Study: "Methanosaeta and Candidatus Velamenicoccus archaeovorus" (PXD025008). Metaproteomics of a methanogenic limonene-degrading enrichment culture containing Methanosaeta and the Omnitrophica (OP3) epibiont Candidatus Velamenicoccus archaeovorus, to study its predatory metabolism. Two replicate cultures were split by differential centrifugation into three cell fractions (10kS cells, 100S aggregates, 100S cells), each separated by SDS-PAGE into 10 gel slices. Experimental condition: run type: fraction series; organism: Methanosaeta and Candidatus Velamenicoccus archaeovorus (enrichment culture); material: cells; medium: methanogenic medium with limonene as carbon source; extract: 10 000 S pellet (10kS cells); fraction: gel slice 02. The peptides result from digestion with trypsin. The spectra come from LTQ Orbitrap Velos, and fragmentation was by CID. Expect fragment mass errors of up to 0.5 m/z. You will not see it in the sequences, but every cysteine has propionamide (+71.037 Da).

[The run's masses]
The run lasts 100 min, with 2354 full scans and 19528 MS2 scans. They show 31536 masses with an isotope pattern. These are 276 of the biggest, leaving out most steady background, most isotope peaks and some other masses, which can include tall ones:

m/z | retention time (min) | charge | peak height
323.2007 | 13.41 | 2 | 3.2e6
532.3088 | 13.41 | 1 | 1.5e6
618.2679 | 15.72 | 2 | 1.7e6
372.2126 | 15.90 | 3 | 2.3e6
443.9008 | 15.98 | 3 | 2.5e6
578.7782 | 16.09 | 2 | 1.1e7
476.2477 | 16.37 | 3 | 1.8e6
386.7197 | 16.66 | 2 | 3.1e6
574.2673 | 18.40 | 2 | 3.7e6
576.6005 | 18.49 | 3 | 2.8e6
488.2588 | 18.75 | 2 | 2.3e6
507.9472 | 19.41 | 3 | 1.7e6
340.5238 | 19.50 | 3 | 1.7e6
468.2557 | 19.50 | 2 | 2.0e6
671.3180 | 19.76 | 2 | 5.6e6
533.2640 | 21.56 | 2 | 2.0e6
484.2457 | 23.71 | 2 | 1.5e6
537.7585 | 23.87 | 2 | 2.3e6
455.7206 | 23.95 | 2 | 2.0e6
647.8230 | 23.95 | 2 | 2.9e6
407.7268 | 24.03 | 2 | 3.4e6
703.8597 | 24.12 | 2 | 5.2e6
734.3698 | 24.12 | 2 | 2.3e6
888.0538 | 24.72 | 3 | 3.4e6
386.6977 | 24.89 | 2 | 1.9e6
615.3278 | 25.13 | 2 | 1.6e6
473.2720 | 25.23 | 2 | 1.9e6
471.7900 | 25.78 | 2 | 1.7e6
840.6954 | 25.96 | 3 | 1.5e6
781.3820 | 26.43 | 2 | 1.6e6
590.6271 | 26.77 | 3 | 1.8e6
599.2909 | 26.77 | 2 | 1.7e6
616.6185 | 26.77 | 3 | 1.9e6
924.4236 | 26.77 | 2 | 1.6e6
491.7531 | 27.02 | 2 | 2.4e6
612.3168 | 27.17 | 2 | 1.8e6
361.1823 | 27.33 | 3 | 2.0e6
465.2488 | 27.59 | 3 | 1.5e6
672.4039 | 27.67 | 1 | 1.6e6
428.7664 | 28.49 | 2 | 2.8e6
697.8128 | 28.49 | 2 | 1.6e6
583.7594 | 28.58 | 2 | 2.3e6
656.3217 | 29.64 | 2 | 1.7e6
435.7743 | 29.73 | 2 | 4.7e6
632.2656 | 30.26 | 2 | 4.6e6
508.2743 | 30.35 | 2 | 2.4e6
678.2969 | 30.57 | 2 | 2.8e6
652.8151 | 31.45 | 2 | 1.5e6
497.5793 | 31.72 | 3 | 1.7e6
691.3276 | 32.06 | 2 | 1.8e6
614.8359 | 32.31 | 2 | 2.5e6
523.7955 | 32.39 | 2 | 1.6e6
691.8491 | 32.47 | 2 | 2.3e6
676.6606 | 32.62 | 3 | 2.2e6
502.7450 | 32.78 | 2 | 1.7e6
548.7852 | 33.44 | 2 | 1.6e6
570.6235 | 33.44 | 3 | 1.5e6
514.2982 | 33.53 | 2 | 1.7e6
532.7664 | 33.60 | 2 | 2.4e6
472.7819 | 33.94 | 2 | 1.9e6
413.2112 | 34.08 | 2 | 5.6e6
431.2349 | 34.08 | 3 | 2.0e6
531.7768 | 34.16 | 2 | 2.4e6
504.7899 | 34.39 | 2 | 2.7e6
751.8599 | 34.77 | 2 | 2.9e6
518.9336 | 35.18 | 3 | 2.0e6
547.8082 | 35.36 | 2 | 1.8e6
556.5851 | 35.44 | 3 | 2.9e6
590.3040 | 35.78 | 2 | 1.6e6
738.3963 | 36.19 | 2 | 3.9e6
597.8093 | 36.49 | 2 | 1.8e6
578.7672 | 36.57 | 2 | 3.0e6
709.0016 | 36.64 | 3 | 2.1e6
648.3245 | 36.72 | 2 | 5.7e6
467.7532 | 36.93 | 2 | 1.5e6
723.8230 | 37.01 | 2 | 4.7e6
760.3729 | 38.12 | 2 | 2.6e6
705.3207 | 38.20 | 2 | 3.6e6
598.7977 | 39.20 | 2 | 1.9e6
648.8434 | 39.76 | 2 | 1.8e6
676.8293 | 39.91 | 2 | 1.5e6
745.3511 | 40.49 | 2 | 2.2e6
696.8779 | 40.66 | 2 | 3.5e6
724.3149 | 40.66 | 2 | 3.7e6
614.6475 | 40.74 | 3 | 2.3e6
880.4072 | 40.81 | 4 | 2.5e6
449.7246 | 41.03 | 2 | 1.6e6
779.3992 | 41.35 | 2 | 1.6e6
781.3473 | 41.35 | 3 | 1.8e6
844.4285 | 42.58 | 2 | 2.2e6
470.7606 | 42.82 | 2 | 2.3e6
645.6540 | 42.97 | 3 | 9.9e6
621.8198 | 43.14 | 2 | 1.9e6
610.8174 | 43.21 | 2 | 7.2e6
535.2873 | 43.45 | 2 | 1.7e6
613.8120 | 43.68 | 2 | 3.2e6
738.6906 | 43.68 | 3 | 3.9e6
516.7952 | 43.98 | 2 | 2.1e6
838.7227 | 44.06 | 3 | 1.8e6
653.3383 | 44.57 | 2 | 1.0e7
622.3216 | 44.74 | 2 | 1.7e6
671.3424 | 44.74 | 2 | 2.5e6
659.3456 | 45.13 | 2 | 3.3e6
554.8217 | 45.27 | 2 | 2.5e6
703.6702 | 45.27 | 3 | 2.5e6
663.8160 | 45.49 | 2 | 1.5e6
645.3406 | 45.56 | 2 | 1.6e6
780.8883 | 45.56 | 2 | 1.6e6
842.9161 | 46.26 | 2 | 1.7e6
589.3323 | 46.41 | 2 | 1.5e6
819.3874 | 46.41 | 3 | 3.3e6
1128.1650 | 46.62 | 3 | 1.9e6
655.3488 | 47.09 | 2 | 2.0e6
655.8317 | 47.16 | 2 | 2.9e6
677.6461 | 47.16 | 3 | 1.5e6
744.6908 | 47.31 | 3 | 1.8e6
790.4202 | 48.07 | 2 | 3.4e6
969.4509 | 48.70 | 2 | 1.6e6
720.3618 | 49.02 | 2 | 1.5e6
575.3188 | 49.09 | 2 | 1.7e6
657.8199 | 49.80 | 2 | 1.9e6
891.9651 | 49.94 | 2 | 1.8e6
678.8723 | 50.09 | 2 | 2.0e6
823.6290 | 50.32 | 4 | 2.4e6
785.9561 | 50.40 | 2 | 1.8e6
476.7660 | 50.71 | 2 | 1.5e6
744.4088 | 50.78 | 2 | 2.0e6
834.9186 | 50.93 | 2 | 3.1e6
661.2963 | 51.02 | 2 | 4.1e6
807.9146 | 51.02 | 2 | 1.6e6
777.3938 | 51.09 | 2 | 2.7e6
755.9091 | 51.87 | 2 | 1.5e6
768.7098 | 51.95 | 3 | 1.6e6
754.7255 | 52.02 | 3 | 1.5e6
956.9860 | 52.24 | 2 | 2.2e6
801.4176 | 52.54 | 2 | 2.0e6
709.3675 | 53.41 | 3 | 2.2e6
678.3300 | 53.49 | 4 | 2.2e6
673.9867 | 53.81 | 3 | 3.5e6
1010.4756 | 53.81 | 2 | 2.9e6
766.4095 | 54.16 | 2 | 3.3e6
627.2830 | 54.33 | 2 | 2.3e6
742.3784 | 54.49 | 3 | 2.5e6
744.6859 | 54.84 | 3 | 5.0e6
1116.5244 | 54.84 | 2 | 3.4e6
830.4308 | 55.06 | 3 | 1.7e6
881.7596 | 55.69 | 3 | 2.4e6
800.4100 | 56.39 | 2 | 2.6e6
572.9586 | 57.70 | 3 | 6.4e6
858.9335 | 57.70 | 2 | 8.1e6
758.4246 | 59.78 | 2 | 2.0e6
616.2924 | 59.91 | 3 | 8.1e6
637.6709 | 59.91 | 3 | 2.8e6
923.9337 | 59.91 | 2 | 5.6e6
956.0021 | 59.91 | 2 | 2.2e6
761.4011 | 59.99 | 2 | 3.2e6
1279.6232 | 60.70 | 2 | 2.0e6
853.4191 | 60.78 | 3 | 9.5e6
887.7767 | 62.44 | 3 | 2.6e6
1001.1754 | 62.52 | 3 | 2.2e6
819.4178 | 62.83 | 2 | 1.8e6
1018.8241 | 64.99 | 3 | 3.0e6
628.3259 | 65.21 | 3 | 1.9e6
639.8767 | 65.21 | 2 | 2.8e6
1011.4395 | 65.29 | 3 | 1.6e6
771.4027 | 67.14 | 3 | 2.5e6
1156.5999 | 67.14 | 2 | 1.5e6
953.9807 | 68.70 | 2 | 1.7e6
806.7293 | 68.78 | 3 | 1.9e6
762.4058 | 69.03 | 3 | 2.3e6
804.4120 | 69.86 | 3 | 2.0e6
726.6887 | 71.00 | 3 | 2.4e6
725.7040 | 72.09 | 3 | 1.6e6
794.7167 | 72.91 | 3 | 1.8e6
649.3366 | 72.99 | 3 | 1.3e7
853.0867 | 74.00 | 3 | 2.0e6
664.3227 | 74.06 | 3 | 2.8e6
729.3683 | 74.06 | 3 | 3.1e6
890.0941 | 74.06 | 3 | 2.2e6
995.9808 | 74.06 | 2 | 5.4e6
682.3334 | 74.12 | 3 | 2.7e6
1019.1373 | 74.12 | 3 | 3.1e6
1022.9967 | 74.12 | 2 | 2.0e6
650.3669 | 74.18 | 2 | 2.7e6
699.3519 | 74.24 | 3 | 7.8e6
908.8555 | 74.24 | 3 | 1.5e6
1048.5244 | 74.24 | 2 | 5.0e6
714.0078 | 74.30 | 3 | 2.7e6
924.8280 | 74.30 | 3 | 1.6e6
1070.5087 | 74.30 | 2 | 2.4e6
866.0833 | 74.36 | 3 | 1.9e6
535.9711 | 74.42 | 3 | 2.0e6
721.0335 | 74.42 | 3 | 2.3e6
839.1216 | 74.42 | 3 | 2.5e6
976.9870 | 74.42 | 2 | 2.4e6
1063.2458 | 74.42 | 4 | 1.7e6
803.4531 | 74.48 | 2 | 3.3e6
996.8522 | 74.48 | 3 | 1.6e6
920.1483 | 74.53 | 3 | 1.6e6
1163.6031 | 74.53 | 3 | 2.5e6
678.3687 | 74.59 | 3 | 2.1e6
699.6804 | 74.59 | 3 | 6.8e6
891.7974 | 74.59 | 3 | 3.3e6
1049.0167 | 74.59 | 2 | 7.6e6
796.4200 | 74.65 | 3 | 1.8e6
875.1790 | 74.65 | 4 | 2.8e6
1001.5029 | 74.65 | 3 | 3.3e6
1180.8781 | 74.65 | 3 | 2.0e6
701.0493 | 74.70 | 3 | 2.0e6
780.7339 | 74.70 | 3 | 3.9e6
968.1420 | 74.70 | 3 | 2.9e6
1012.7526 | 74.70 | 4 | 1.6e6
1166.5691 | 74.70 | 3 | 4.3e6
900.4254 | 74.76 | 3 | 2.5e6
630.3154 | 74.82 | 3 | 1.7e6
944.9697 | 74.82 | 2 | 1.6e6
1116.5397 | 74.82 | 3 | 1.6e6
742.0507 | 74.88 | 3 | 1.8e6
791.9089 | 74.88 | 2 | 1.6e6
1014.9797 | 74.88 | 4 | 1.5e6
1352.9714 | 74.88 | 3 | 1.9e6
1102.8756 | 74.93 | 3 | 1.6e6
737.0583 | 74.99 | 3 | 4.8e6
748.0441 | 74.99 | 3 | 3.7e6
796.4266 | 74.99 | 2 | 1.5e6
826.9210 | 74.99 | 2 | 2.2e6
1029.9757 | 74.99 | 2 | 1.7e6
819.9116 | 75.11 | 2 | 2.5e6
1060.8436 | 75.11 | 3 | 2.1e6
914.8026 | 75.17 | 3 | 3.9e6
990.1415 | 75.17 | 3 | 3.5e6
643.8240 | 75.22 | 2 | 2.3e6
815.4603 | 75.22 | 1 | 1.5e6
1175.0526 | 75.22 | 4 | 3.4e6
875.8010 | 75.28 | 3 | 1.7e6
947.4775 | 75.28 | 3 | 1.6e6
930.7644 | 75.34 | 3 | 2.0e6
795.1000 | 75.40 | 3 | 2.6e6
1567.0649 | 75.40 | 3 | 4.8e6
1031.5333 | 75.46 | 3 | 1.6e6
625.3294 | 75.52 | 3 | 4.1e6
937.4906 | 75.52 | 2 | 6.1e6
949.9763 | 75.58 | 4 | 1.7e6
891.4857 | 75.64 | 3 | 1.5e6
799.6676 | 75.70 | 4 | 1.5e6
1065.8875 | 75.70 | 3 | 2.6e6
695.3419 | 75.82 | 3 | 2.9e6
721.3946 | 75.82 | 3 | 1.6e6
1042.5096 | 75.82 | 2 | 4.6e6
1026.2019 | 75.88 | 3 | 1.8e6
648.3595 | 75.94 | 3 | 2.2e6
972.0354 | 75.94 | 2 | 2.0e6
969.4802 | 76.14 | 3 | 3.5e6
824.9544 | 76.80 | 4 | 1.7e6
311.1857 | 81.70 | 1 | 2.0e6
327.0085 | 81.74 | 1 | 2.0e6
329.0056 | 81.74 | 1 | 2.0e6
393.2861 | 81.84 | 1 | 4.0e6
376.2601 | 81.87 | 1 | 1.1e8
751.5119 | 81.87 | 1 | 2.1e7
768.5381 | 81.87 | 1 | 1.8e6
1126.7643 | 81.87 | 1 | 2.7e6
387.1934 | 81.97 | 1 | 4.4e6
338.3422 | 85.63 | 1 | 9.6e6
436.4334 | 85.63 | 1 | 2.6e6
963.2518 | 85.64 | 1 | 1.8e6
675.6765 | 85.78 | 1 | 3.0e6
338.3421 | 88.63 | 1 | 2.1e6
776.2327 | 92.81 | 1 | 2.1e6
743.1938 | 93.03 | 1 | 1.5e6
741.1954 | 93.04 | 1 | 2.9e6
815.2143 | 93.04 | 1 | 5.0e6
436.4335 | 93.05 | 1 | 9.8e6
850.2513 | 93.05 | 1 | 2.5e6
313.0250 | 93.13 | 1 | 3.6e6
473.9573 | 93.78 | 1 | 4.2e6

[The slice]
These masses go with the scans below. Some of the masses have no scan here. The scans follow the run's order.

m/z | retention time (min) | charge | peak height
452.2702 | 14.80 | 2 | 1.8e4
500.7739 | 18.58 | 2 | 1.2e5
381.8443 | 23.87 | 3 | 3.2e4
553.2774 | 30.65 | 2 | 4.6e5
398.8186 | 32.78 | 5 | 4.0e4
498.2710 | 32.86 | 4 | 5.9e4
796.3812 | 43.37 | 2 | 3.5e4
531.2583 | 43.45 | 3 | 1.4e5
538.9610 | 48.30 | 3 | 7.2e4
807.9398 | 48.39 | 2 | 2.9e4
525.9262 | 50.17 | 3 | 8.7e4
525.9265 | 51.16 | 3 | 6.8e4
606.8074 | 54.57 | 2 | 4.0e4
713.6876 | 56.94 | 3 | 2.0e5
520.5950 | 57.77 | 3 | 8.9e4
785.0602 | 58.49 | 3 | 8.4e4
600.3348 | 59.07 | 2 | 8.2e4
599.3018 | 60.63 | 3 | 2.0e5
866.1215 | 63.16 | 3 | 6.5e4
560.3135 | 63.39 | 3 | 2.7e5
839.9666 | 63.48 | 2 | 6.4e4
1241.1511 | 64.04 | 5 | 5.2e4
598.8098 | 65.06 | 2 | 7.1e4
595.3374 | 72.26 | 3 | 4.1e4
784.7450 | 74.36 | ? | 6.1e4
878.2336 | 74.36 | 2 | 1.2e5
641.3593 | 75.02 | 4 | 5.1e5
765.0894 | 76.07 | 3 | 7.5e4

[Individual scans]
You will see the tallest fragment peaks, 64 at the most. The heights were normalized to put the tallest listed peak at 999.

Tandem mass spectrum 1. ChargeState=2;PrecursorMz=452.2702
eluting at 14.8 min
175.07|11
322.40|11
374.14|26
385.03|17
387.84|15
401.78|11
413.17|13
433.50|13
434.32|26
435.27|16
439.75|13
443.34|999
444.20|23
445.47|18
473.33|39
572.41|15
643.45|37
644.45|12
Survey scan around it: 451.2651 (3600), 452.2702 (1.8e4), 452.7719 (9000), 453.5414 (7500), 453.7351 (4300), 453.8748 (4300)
Peptide call: EMAVVVKK
P(correct): 0.99
Ion assignments: {"374.14": "y3", "473.33": "y4", "643.45": "y6", "443.34": "parent-H2O²⁺", "644.45": "y6 M+1"}

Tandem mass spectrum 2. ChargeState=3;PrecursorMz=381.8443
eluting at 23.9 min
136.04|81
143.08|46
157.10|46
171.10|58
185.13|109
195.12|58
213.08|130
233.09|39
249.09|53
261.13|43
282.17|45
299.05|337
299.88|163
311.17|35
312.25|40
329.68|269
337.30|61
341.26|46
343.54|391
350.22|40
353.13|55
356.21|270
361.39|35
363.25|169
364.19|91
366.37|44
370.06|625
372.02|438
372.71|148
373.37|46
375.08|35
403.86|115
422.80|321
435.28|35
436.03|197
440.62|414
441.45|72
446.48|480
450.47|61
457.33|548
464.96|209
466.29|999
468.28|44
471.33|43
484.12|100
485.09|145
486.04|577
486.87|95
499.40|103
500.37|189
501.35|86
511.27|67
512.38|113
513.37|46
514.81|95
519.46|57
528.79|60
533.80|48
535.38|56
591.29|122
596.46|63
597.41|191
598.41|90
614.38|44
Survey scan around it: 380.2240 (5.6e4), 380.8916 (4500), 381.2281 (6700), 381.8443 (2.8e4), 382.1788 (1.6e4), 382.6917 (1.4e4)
Peptide call: DPSWPDRDR
P(correct): 0.85
Ion assignments: {"446.48": "y3", "329.68": "y5²⁺", "422.80": "y6²⁺", "466.29": "y7²⁺", "514.81": "y8²⁺", "343.54": "y8³⁺", "213.08": "b2", "486.04": "b4", "485.09": "b8²⁺", "185.13": "a2", "486.87": "b4 M+1"}

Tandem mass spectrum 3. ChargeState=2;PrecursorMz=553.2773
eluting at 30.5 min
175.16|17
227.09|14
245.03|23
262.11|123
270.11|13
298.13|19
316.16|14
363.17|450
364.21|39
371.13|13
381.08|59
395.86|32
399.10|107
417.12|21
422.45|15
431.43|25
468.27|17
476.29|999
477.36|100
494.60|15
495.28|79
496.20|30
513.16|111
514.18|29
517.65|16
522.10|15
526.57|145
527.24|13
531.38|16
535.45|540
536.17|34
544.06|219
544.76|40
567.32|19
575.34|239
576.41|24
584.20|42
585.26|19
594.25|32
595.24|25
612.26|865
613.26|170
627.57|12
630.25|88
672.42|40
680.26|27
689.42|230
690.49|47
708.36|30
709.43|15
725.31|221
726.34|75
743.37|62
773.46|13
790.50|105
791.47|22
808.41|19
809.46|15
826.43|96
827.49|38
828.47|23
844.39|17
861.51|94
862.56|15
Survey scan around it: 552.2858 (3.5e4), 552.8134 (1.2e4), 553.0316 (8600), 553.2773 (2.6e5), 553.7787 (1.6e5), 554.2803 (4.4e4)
Peptide call: EDATNVLTSR
P(correct): 0.99
Ion assignments: {"175.16": "y1", "262.11": "y2", "363.17": "y3", "476.29": "y4", "575.34": "y5", "689.42": "y6", "790.50": "y7", "395.86": "y7²⁺", "861.51": "y8", "431.43": "y8²⁺", "417.12": "b4", "630.25": "b6", "743.37": "b7", "672.42": "y6-NH3", "399.10": "b4-H2O", "513.16": "b5-H2O", "612.26": "b6-H2O", "725.31": "b7-H2O", "826.43": "b8-H2O", "544.06": "parent-H2O²⁺", "364.21": "y3 M+1", "477.36": "y4 M+1", "576.41": "y5 M+1", "690.49": "y6 M+1", "791.47": "y7 M+1", "862.56": "y8 M+1"}

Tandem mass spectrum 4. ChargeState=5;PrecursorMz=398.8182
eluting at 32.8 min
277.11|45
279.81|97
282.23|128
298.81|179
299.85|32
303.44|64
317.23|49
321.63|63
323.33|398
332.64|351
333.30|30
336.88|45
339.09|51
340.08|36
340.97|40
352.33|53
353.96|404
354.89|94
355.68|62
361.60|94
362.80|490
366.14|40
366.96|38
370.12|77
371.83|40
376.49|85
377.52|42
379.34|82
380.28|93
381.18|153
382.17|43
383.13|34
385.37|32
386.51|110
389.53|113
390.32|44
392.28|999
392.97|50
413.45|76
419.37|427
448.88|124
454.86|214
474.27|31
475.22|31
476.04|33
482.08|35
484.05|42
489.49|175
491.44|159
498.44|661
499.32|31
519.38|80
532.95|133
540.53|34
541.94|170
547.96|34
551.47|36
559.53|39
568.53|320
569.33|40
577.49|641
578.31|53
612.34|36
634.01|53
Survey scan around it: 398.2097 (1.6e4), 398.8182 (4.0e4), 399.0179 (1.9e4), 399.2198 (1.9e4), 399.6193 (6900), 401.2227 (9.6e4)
Peptide call: FDHTKPLGVSALQGHNIR
P(correct): 0.90
Ion assignments: {"298.81": "y5²⁺", "362.80": "y6²⁺", "419.37": "y7²⁺", "541.94": "b10²⁺", "577.49": "b11²⁺", "532.95": "b10-H2O²⁺", "332.64": "y9³⁺ or b9³⁺", "448.88": "b8²⁺ or y13-H2O³⁺", "454.86": "y8²⁺ or y13³⁺", "489.49": "b9-H2O²⁺ or y9-H2O²⁺", "498.44": "y9²⁺ or b9²⁺", "568.53": "b16³⁺ or b11-H2O²⁺"}

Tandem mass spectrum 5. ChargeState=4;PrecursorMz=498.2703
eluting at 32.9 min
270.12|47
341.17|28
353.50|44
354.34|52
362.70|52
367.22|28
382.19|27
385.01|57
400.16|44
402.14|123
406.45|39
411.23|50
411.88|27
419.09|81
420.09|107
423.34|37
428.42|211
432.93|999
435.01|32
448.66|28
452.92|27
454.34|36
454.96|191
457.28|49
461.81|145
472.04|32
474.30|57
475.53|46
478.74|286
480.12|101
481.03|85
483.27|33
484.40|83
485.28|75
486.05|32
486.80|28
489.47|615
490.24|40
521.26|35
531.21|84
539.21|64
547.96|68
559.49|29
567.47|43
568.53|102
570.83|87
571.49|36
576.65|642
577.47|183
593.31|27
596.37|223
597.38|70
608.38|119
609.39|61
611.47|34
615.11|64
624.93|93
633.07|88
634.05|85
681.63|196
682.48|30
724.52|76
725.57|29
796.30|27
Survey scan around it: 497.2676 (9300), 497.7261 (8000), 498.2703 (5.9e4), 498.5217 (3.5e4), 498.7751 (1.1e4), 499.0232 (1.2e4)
Peptide call: FDHTKPLGVSALQGHNIR
P(correct): 0.99
Ion assignments: {"402.14": "y3", "596.37": "y5", "724.52": "y6", "576.65": "y11²⁺", "633.07": "y12²⁺", "681.63": "y13²⁺", "531.21": "y15³⁺", "400.16": "b3", "454.96": "y8²⁺ or y13³⁺", "489.47": "b9-H2O²⁺ or y9-H2O²⁺", "568.53": "b11-H2O²⁺ or b16³⁺", "597.38": "y5 M+1", "725.57": "y6 M+1"}

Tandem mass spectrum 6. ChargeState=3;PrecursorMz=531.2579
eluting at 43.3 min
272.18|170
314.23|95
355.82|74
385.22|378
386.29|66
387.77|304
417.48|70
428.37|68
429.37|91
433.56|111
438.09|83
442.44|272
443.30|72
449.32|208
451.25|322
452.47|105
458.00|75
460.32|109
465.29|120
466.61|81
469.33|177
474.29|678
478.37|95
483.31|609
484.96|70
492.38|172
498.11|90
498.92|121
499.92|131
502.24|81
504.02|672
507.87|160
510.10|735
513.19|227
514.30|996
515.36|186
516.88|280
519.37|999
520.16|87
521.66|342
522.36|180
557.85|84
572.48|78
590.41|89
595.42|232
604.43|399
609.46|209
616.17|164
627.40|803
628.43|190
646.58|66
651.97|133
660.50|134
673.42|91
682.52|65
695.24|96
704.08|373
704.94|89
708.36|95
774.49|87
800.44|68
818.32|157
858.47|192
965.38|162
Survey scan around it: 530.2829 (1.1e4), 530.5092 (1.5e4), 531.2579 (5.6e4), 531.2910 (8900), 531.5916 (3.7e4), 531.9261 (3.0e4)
Peptide call: IDHM[Oxidation]FGTM[Oxidation]IEIPR
P(correct): 0.99
Ion assignments: {"272.18": "y2", "385.22": "y3", "514.30": "y4", "627.40": "y5", "314.23": "y5²⁺", "774.49": "y6", "387.77": "y6²⁺", "438.09": "y7²⁺", "466.61": "y8²⁺", "682.52": "y11²⁺", "513.19": "b4", "818.32": "b7", "965.38": "b8", "483.31": "b8²⁺", "604.43": "b10²⁺", "800.44": "b7-H2O", "474.29": "b8-H2O²⁺", "595.42": "b10-H2O²⁺", "651.97": "b11-H2O²⁺", "386.29": "y3 M+1", "515.36": "y4 M+1", "628.43": "y5 M+1"}

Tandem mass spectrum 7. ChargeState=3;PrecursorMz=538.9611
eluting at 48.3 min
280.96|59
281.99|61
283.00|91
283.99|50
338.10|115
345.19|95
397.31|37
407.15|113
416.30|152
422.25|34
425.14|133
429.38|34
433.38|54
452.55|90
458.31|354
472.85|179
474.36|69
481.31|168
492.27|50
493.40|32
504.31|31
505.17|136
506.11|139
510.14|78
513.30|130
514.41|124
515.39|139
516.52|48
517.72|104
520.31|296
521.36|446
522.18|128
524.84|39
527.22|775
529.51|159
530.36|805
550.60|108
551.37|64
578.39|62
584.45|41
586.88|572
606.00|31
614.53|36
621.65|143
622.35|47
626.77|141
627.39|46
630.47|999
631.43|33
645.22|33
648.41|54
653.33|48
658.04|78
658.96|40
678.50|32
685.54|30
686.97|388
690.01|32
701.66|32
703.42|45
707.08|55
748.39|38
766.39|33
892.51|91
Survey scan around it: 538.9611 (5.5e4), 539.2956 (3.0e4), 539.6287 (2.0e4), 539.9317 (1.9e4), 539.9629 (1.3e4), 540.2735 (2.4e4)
Peptide call: EILSLDIKDNEAVR
P(correct): 0.99
Ion assignments: {"345.19": "y3", "474.36": "y4", "703.42": "y6", "416.30": "y7²⁺", "472.85": "y8²⁺", "530.36": "y9²⁺", "586.88": "y10²⁺", "630.47": "y11²⁺", "686.97": "y12²⁺", "458.31": "y12³⁺", "521.36": "y9-H2O²⁺", "425.14": "b4-H2O", "653.33": "b6-H2O"}

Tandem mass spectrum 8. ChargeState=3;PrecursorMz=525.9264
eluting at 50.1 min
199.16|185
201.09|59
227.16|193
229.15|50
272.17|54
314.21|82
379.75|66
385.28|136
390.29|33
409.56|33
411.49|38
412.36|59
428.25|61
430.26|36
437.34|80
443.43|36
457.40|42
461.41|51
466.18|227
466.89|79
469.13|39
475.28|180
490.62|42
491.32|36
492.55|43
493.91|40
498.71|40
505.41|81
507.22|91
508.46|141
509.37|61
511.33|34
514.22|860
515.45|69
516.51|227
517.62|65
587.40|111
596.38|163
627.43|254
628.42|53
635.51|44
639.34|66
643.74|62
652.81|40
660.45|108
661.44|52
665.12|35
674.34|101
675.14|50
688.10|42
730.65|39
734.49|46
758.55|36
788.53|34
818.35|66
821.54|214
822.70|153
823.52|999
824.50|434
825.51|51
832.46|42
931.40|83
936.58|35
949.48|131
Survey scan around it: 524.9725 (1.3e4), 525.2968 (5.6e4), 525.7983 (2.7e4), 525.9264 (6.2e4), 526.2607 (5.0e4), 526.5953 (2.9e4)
Compared with scan 6, the neutral mass is about 15.99 Da lighter. Recurring here: that scan's b7, y2, y3, y4, y5 and y5²⁺. Shifted by that mass, divided by the ion's charge: that scan's b8 to 949.48, b8²⁺ to 475.28, b10²⁺ to 596.38, y6 to 758.55, y6²⁺ to 379.75.
Peptide call: IDHM[Oxidation]FGTMIEIPR
P(correct): 0.99
Ion assignments: {"272.17": "y2", "385.28": "y3", "514.22": "y4", "627.43": "y5", "314.21": "y5²⁺", "758.55": "y6", "379.75": "y6²⁺", "430.26": "y7²⁺", "674.34": "y11²⁺", "229.15": "b2", "660.45": "b5", "818.35": "b7", "949.48": "b8", "475.28": "b8²⁺", "596.38": "b10²⁺", "652.81": "b11²⁺", "931.40": "b8-H2O", "466.18": "b8-H2O²⁺", "587.40": "b10-H2O²⁺", "201.09": "a2", "628.42": "y5 M+1", "661.44": "b5 M+1"}

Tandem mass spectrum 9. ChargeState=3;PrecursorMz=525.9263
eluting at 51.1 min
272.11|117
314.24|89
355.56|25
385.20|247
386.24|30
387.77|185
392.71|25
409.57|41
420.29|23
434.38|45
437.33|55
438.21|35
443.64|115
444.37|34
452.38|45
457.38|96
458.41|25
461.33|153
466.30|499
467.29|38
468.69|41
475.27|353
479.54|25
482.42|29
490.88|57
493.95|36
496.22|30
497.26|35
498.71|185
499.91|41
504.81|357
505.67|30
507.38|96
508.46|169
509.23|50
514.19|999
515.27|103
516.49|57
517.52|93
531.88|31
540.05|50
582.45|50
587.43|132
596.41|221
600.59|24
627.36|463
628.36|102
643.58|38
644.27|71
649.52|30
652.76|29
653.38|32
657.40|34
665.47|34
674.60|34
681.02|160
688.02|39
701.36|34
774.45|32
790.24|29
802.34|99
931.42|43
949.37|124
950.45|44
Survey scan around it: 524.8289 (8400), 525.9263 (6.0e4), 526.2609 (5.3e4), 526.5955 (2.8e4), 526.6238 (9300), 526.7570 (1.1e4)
Same precursor as scan 8. A modification may sit on another residue here, which would move the fragments between the two sites. Recurring here: that scan's b8²⁺, b10²⁺, b11²⁺, y2, y3, y4, y5 and y5²⁺.
Peptide call: IDHMFGTM[Oxidation]IEIPR
P(correct): 0.99
Ion assignments: {"272.11": "y2", "385.20": "y3", "514.19": "y4", "627.36": "y5", "314.24": "y5²⁺", "774.45": "y6", "387.77": "y6²⁺", "644.27": "b5", "802.34": "b7", "949.37": "b8", "475.27": "b8²⁺", "596.41": "b10²⁺", "652.76": "b11²⁺", "466.30": "b8-H2O²⁺", "587.43": "b10-H2O²⁺", "386.24": "y3 M+1", "515.27": "y4 M+1", "628.36": "y5 M+1", "950.45": "b8 M+1"}

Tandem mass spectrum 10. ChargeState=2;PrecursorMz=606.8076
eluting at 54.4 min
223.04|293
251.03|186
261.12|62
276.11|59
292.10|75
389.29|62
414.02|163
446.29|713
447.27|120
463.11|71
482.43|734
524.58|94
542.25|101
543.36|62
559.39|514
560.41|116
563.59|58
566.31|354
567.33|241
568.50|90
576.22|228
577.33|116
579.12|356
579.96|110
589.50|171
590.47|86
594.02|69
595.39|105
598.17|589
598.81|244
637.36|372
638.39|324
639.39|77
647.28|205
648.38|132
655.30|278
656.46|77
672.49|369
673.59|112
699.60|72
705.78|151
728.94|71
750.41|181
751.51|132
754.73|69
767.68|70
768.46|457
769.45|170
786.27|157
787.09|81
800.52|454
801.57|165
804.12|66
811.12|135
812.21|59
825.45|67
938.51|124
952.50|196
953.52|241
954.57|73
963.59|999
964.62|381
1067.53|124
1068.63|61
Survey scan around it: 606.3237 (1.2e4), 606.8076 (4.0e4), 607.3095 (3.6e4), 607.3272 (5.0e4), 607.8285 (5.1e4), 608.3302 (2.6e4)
Peptide call: LFSDIAPM[Oxidation]FR
P(correct): 0.90
Ion assignments: {"566.31": "y4", "637.36": "y5", "750.41": "y6", "952.50": "y8", "261.12": "b2", "463.11": "b4", "576.22": "b5", "647.28": "b6", "598.17": "parent-H2O²⁺", "577.33": "b5 M+1"}

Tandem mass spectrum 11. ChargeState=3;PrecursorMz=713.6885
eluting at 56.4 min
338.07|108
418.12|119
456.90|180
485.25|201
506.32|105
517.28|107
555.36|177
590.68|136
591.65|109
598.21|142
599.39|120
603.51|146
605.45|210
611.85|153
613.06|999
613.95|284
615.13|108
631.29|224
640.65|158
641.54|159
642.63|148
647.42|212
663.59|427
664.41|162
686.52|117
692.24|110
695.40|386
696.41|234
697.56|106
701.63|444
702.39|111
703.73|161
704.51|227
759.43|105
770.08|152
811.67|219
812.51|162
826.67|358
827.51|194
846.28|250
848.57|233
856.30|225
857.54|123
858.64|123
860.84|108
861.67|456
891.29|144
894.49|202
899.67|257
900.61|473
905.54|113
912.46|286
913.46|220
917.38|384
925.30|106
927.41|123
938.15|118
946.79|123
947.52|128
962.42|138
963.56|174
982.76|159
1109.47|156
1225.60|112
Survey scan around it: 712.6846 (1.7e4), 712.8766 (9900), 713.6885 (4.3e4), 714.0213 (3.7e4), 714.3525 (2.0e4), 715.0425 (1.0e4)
Peptide call: VFSEQSGLNFIASQNVQDR
P(correct): 0.99
Ion assignments: {"418.12": "y3", "517.28": "y4", "631.29": "y5", "759.43": "y6", "846.28": "y7", "917.38": "y8", "946.79": "y17²⁺", "848.57": "b8", "962.42": "b9", "1109.47": "b10", "555.36": "b10²⁺", "611.85": "b11²⁺", "647.42": "b12²⁺", "861.67": "b16²⁺"}

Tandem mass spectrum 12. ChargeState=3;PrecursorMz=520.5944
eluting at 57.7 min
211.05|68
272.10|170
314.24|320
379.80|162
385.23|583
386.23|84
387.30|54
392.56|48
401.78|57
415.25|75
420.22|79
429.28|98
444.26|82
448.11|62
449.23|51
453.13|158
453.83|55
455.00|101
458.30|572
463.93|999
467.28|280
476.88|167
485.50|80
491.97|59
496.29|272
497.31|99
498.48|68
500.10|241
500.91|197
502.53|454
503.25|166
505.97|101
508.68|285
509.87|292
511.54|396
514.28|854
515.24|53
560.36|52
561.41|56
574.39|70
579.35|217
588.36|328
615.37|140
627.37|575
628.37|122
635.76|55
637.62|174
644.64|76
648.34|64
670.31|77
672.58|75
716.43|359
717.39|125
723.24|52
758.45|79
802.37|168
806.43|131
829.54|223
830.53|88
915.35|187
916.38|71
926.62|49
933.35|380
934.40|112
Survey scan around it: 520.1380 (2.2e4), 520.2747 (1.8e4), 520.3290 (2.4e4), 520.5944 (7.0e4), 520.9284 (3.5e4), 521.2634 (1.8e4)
Relative to scan 9, the neutral mass is about 16.00 Da lighter. Recurring here: that scan's b7, y2, y3, y4, y5 and y5²⁺. Moved by the same mass, divided by the ion's charge: scan 9's b8 to 933.35, b8²⁺ to 467.28, b10²⁺ to 588.36, y6 to 758.45, y6²⁺ to 379.80.
Peptide call: IDHMFGTMIEIPR
P(correct): 0.99
Ion assignments: {"272.10": "y2", "385.23": "y3", "514.28": "y4", "627.37": "y5", "314.24": "y5²⁺", "758.45": "y6", "379.80": "y6²⁺", "802.37": "b7", "401.78": "b7²⁺", "933.35": "b8", "467.28": "b8²⁺", "588.36": "b10²⁺", "496.29": "y4-H2O", "211.05": "b2-H2O", "915.35": "b8-H2O", "579.35": "b10-H2O²⁺", "635.76": "b11-H2O²⁺", "386.23": "y3 M+1", "497.31": "y4-H2O M+1", "515.24": "y4 M+1", "628.37": "y5 M+1", "934.40": "b8 M+1"}

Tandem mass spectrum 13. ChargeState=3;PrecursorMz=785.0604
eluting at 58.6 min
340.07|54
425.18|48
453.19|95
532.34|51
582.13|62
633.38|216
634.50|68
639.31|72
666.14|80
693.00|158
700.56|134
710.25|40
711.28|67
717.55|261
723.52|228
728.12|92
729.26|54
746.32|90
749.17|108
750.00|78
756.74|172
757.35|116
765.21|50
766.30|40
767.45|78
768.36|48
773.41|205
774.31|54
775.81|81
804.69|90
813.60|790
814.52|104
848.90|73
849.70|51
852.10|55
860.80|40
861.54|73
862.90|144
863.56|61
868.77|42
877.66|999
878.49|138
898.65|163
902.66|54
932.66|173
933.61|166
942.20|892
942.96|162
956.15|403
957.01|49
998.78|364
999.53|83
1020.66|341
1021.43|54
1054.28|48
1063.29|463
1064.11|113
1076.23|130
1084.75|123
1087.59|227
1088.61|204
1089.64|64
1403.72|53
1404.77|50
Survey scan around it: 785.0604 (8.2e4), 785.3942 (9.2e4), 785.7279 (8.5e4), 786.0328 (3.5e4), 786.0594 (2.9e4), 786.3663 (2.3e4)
Peptide call: EVEIEGAGALHEGEWITLNGTK
P(correct): 0.99
Ion assignments: {"532.34": "y5", "633.38": "y6", "746.32": "y7", "932.66": "y8", "693.00": "y12²⁺", "749.17": "y13²⁺", "813.60": "y15²⁺", "848.90": "y16²⁺", "877.66": "y17²⁺", "942.20": "y18²⁺", "998.78": "y19²⁺", "666.14": "y19³⁺", "1063.29": "y20²⁺", "860.80": "b16²⁺", "340.07": "b3-H2O", "453.19": "b4-H2O", "639.31": "b6-H2O", "710.25": "b7-H2O", "767.45": "b8-H2O", "1403.72": "b14-H2O", "852.10": "b16-H2O²⁺", "902.66": "b17-H2O²⁺", "757.35": "a8", "804.69": "b15²⁺ or y15-H2O²⁺", "634.50": "y6 M+1", "768.36": "b8-H2O M+1", "1404.77": "b14-H2O M+1"}

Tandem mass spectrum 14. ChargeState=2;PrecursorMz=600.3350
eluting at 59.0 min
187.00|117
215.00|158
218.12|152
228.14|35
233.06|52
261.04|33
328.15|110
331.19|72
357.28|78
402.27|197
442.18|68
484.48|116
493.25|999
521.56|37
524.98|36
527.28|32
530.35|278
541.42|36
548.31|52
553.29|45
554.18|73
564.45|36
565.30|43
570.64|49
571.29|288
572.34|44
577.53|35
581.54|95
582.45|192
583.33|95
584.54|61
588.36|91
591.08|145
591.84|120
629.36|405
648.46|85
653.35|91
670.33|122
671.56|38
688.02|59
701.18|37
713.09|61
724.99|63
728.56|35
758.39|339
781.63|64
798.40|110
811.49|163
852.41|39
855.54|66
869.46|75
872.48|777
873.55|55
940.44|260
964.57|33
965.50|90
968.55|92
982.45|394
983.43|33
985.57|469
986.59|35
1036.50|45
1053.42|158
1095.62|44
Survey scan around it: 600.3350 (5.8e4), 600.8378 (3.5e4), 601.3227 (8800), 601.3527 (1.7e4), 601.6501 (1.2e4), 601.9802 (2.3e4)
Peptide call: DVLNEVQALAK
P(correct): 0.99
Ion assignments: {"218.12": "y2", "331.19": "y3", "402.27": "y4", "530.35": "y5", "629.36": "y6", "758.39": "y7", "872.48": "y8", "985.57": "y9", "493.25": "y9²⁺", "215.00": "b2", "328.15": "b3", "442.18": "b4", "571.29": "b5", "670.33": "b6", "798.40": "b7", "869.46": "b8", "982.45": "b9", "1053.42": "b10", "968.55": "y9-NH3", "484.48": "y9-H2O²⁺", "553.29": "b5-H2O", "554.18": "b5-NH3", "653.35": "b6-NH3", "852.41": "b8-NH3", "964.57": "b9-H2O", "965.50": "b9-NH3", "1036.50": "b10-NH3", "187.00": "a2", "572.34": "b5 M+1", "873.55": "y8 M+1", "983.43": "b9 M+1", "986.59": "y9 M+1"}

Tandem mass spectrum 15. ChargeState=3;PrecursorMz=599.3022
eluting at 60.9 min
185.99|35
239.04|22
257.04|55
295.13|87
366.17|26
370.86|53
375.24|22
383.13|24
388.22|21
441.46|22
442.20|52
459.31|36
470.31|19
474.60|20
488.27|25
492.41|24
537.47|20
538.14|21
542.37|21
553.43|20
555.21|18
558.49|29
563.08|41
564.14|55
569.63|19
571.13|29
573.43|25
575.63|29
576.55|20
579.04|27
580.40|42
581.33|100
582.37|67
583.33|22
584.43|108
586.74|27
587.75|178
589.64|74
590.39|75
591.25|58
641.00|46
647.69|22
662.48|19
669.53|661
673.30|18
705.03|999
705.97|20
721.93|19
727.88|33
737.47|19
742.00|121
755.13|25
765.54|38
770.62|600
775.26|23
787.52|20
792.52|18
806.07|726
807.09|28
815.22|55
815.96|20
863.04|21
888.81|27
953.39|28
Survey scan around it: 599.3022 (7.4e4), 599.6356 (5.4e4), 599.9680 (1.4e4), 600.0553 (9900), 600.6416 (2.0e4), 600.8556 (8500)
Peptide call: ANAMAGLENIALWHER
P(correct): 0.99
Ion assignments: {"584.43": "y9²⁺", "641.00": "y10²⁺", "669.53": "y11²⁺", "705.03": "y12²⁺", "770.62": "y13²⁺", "806.07": "y14²⁺", "863.04": "y15²⁺", "185.99": "b2", "257.04": "b3", "388.22": "b4", "459.31": "b5", "239.04": "b3-H2O"}

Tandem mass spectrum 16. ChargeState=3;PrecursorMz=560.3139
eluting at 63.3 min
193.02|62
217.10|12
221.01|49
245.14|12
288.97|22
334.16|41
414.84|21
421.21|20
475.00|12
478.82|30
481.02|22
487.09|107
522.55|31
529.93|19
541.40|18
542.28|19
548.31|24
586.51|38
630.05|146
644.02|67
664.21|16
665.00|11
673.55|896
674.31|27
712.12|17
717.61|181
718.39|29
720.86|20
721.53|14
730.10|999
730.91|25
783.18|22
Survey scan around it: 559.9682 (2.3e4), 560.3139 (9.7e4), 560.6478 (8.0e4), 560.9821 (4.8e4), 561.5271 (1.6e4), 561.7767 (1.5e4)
Peptide call: GYISSLDDIKEVVLK
P(correct): 0.90
Ion assignments: {"414.84": "y7²⁺", "586.51": "y10²⁺", "630.05": "y11²⁺", "673.55": "y12²⁺", "730.10": "y13²⁺", "487.09": "y13³⁺", "221.01": "b2", "334.16": "b3", "193.02": "a2"}

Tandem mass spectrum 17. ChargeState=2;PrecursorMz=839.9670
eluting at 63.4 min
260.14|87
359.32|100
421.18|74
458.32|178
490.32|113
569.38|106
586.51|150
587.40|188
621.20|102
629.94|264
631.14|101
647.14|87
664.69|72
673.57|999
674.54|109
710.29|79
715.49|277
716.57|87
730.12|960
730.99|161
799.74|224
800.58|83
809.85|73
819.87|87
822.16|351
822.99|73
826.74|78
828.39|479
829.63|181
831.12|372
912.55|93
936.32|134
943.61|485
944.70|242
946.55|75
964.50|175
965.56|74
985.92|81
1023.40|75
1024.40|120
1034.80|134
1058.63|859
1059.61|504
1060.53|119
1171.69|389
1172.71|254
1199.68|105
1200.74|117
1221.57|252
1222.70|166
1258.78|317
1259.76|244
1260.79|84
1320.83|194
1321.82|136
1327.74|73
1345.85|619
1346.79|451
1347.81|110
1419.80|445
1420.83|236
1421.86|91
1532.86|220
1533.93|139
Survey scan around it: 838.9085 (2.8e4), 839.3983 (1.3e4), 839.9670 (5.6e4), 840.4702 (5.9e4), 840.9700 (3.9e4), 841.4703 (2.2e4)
The same neutral mass as scan 16, in a different charge state and at about the same time. Recurring here: that scan's y10²⁺, y11²⁺, y12²⁺ and y13²⁺.
Peptide call: GYISSLDDIKEVVLK
P(correct): 0.99
Ion assignments: {"260.14": "y2", "359.32": "y3", "458.32": "y4", "587.40": "y5", "715.49": "y6", "828.39": "y7", "943.61": "y8", "1058.63": "y9", "1171.69": "y10", "586.51": "y10²⁺", "1258.78": "y11", "629.94": "y11²⁺", "1345.85": "y12", "673.57": "y12²⁺", "730.12": "y13²⁺", "421.18": "b4", "964.50": "b9", "1221.57": "b11", "1320.83": "b12", "1419.80": "b13", "710.29": "b13²⁺", "1532.86": "b14", "569.38": "y5-H2O", "1327.74": "y12-H2O", "664.69": "y12-H2O²⁺", "490.32": "b5-H2O", "946.55": "b9-H2O", "831.12": "parent-H2O²⁺", "716.57": "y6 M+1", "944.70": "y8 M+1", "965.56": "b9 M+1", "1059.61": "y9 M+1", "1172.71": "y10 M+1", "1222.70": "b11 M+1", "1259.76": "y11 M+1", "1321.82": "b12 M+1", "1346.79": "y12 M+1", "1420.83": "b13 M+1", "1533.93": "b14 M+1"}

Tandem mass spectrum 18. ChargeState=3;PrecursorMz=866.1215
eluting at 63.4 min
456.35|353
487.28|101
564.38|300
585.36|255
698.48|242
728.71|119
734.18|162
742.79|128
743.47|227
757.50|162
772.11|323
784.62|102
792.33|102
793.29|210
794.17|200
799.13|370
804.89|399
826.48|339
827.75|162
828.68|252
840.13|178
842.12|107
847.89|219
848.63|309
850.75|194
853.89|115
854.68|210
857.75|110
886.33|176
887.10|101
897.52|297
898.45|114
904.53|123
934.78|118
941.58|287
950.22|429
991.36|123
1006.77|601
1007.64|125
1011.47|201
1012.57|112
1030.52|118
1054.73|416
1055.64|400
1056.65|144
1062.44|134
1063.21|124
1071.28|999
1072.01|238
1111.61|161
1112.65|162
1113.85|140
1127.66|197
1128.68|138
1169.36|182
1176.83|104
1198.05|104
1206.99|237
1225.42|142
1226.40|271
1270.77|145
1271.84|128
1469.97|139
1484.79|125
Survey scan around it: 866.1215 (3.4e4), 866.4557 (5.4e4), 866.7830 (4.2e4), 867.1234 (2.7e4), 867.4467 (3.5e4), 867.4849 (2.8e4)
Peptide call: IAPMEHVYLGPEFTNAQIEPVLK
P(correct): 0.99
Ion assignments: {"456.35": "y4", "585.36": "y5", "698.48": "y6", "826.48": "y7", "897.52": "y8", "1011.47": "y9", "1112.65": "y10", "772.11": "y14²⁺", "804.89": "y21³⁺", "1054.73": "b9", "1111.61": "b10", "1484.79": "b13", "742.79": "b13²⁺", "793.29": "b14²⁺", "850.75": "b15²⁺", "950.22": "b17²⁺", "1006.77": "b18²⁺", "1071.28": "b19²⁺", "1169.36": "b21²⁺", "784.62": "b14-H2O²⁺", "828.68": "y15²⁺ or y22³⁺", "898.45": "y8 M+1", "1012.57": "y9 M+1"}

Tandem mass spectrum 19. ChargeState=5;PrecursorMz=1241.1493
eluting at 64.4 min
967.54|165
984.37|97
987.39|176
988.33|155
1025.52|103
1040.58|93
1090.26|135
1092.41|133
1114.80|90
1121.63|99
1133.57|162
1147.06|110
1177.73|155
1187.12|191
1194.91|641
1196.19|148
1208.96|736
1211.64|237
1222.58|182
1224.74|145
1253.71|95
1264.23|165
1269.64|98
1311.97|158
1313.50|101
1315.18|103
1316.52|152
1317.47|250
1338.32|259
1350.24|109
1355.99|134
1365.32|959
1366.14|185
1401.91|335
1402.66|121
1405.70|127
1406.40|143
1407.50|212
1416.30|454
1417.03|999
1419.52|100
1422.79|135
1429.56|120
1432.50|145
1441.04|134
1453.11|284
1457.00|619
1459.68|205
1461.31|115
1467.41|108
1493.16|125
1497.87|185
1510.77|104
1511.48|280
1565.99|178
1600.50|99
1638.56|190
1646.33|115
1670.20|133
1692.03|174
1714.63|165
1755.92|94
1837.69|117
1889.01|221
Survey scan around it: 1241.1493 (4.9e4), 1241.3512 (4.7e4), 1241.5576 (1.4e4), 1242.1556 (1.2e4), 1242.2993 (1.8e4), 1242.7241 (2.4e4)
Peptide call: unknown

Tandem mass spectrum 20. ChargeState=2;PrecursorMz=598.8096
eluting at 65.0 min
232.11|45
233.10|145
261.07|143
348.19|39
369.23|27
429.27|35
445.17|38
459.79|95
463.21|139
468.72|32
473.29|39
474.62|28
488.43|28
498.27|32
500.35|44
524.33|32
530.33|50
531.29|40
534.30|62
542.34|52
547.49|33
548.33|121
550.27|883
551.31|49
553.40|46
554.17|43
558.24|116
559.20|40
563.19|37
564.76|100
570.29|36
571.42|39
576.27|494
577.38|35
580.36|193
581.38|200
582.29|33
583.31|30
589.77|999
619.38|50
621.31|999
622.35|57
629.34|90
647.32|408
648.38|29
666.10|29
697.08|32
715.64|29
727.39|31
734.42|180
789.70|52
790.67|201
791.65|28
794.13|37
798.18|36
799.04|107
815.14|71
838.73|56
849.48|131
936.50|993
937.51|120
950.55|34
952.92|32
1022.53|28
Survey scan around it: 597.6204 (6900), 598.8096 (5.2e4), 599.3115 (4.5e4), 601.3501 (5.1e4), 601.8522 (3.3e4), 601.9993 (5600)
Against scan 10, the neutral mass is about 16.00 Da lighter. Recurring here: that scan's b2, b4, b5 and b6. Moved by the same mass: scan 10's y4 to 550.27, y5 to 621.31, y6 to 734.42, y8 to 936.50.
Peptide call: LFSDIAPMFR
P(correct): 0.99
Ion assignments: {"550.27": "y4", "621.31": "y5", "734.42": "y6", "849.48": "y7", "936.50": "y8", "468.72": "y8²⁺", "542.34": "y9²⁺", "261.07": "b2", "348.19": "b3", "463.21": "b4", "576.27": "b5", "647.32": "b6", "1022.53": "b9", "459.79": "y8-H2O²⁺", "445.17": "b4-H2O", "558.24": "b5-H2O", "629.34": "b6-H2O", "233.10": "a2", "548.33": "a5", "619.38": "a6", "589.77": "parent-H2O²⁺", "551.31": "y4 M+1", "559.20": "b5-H2O M+1", "577.38": "b5 M+1", "622.35": "y5 M+1", "648.38": "b6 M+1", "937.51": "y8 M+1"}

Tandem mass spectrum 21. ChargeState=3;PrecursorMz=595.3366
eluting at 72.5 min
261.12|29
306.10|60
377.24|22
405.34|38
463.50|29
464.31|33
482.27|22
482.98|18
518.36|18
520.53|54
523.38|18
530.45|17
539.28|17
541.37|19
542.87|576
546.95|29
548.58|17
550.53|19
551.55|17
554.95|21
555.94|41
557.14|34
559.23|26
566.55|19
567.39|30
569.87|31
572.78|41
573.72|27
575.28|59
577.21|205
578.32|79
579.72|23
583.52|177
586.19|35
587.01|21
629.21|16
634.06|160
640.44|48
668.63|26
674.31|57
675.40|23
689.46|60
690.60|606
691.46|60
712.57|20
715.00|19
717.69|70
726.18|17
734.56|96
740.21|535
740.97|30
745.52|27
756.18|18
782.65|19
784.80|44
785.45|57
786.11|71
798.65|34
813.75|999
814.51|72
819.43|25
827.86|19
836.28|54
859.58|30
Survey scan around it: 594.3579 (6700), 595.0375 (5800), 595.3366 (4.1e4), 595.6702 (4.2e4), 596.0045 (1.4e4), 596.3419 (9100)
Peptide call: SAFVINILEHASIIEK
P(correct): 0.90
Ion assignments: {"577.21": "y10²⁺", "634.06": "y11²⁺", "690.60": "y12²⁺", "740.21": "y13²⁺", "813.75": "y14²⁺", "542.87": "y14³⁺", "306.10": "b3", "405.34": "b4", "745.52": "b7"}

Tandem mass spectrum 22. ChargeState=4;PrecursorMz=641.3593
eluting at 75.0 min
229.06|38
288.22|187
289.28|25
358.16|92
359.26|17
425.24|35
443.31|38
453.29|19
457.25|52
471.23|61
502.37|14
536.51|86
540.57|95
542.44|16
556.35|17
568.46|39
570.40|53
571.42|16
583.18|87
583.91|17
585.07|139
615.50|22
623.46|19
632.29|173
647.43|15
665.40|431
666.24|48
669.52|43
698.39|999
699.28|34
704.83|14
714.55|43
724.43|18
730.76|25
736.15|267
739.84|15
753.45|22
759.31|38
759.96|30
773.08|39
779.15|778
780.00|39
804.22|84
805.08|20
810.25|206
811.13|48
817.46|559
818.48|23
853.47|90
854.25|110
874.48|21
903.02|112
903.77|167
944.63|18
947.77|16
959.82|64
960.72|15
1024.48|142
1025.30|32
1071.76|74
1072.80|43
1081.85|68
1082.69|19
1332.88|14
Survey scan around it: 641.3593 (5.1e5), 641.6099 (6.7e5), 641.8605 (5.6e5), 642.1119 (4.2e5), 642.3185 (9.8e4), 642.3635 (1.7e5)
Peptide call: IDEIVVFKPLDEADILHIVDIR
P(correct): 0.98
Ion assignments: {"288.22": "y2", "615.50": "y5", "810.25": "y14²⁺", "540.57": "y14³⁺", "632.29": "y16³⁺", "665.40": "y17³⁺", "698.39": "y18³⁺", "779.15": "y20³⁺", "817.46": "y21³⁺", "229.06": "b2", "358.16": "b3", "471.23": "b4", "570.40": "b5", "669.52": "b6", "1024.48": "b9-NH3", "1071.76": "b19-H2O²⁺", "443.31": "a4", "583.18": "y15³⁺ or y10²⁺", "359.26": "b3 M+1", "571.42": "b5 M+1", "1025.30": "b9-NH3 M+1"}

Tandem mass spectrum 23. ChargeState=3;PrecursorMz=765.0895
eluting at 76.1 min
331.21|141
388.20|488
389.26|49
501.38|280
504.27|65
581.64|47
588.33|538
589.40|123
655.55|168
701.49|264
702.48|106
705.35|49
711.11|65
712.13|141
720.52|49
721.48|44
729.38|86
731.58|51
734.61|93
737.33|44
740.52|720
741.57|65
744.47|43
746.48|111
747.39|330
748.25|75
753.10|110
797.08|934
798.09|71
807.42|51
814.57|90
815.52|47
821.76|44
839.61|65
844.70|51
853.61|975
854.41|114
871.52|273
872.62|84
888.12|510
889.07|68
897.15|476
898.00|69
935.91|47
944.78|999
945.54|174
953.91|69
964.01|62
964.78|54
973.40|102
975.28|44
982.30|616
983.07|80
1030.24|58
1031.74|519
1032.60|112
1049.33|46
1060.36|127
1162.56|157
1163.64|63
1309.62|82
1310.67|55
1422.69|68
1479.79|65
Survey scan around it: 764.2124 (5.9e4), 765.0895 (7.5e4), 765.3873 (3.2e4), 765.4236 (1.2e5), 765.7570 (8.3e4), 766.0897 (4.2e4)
Peptide call: YAIGVNSGTDALFLGLLSLGVGR
P(correct): 0.99
Ion assignments: {"331.21": "y3", "388.20": "y4", "501.38": "y5", "588.33": "y6", "701.49": "y7", "814.57": "y8", "871.52": "y9", "1030.24": "y21²⁺", "504.27": "b5", "705.35": "b7", "1049.33": "b11", "1162.56": "b12", "1309.62": "b13", "655.55": "b13²⁺", "1422.69": "b14", "712.13": "b14²⁺", "1479.79": "b15", "740.52": "b15²⁺", "797.08": "b16²⁺", "853.61": "b17²⁺", "897.15": "b18²⁺", "982.30": "b20²⁺", "1031.74": "b21²⁺", "1060.36": "b22²⁺", "888.12": "b18-H2O²⁺", "944.78": "y19²⁺ or b19-H2O²⁺", "973.40": "y20²⁺ or b20-H2O²⁺", "389.26": "y4 M+1", "589.40": "y6 M+1", "702.48": "y7 M+1", "815.52": "y8 M+1", "872.62": "y9 M+1", "1163.64": "b12 M+1", "1310.67": "b13 M+1"}

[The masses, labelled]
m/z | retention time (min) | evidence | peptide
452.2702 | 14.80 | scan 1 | EMAVVVKK
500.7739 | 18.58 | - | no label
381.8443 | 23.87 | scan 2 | DPSWPDRDR
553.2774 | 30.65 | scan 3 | EDATNVLTSR
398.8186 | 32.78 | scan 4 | FDHTKPLGVSALQGHNIR
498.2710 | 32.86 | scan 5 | FDHTKPLGVSALQGHNIR
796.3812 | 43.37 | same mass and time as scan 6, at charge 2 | IDHM[Oxidation]FGTM[Oxidation]IEIPR
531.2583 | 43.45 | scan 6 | IDHM[Oxidation]FGTM[Oxidation]IEIPR
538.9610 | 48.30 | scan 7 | EILSLDIKDNEAVR
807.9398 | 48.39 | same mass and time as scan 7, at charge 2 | EILSLDIKDNEAVR
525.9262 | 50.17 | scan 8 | IDHM[Oxidation]FGTMIEIPR
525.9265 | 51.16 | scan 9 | IDHMFGTM[Oxidation]IEIPR
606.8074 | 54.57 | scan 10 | LFSDIAPM[Oxidation]FR
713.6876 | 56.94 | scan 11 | VFSEQSGLNFIASQNVQDR
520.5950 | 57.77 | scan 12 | IDHMFGTMIEIPR
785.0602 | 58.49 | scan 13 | EVEIEGAGALHEGEWITLNGTK
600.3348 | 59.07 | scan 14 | DVLNEVQALAK
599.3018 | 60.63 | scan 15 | ANAMAGLENIALWHER
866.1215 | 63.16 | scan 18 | IAPMEHVYLGPEFTNAQIEPVLK
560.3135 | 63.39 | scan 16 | GYISSLDDIKEVVLK
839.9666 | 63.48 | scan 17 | GYISSLDDIKEVVLK
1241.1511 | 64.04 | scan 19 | no label
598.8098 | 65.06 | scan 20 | LFSDIAPMFR
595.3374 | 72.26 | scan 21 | SAFVINILEHASIIEK
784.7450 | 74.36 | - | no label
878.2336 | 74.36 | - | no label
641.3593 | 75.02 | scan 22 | IDEIVVFKPLDEADILHIVDIR
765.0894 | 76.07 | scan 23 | YAIGVNSGTDALFLGLLSLGVGR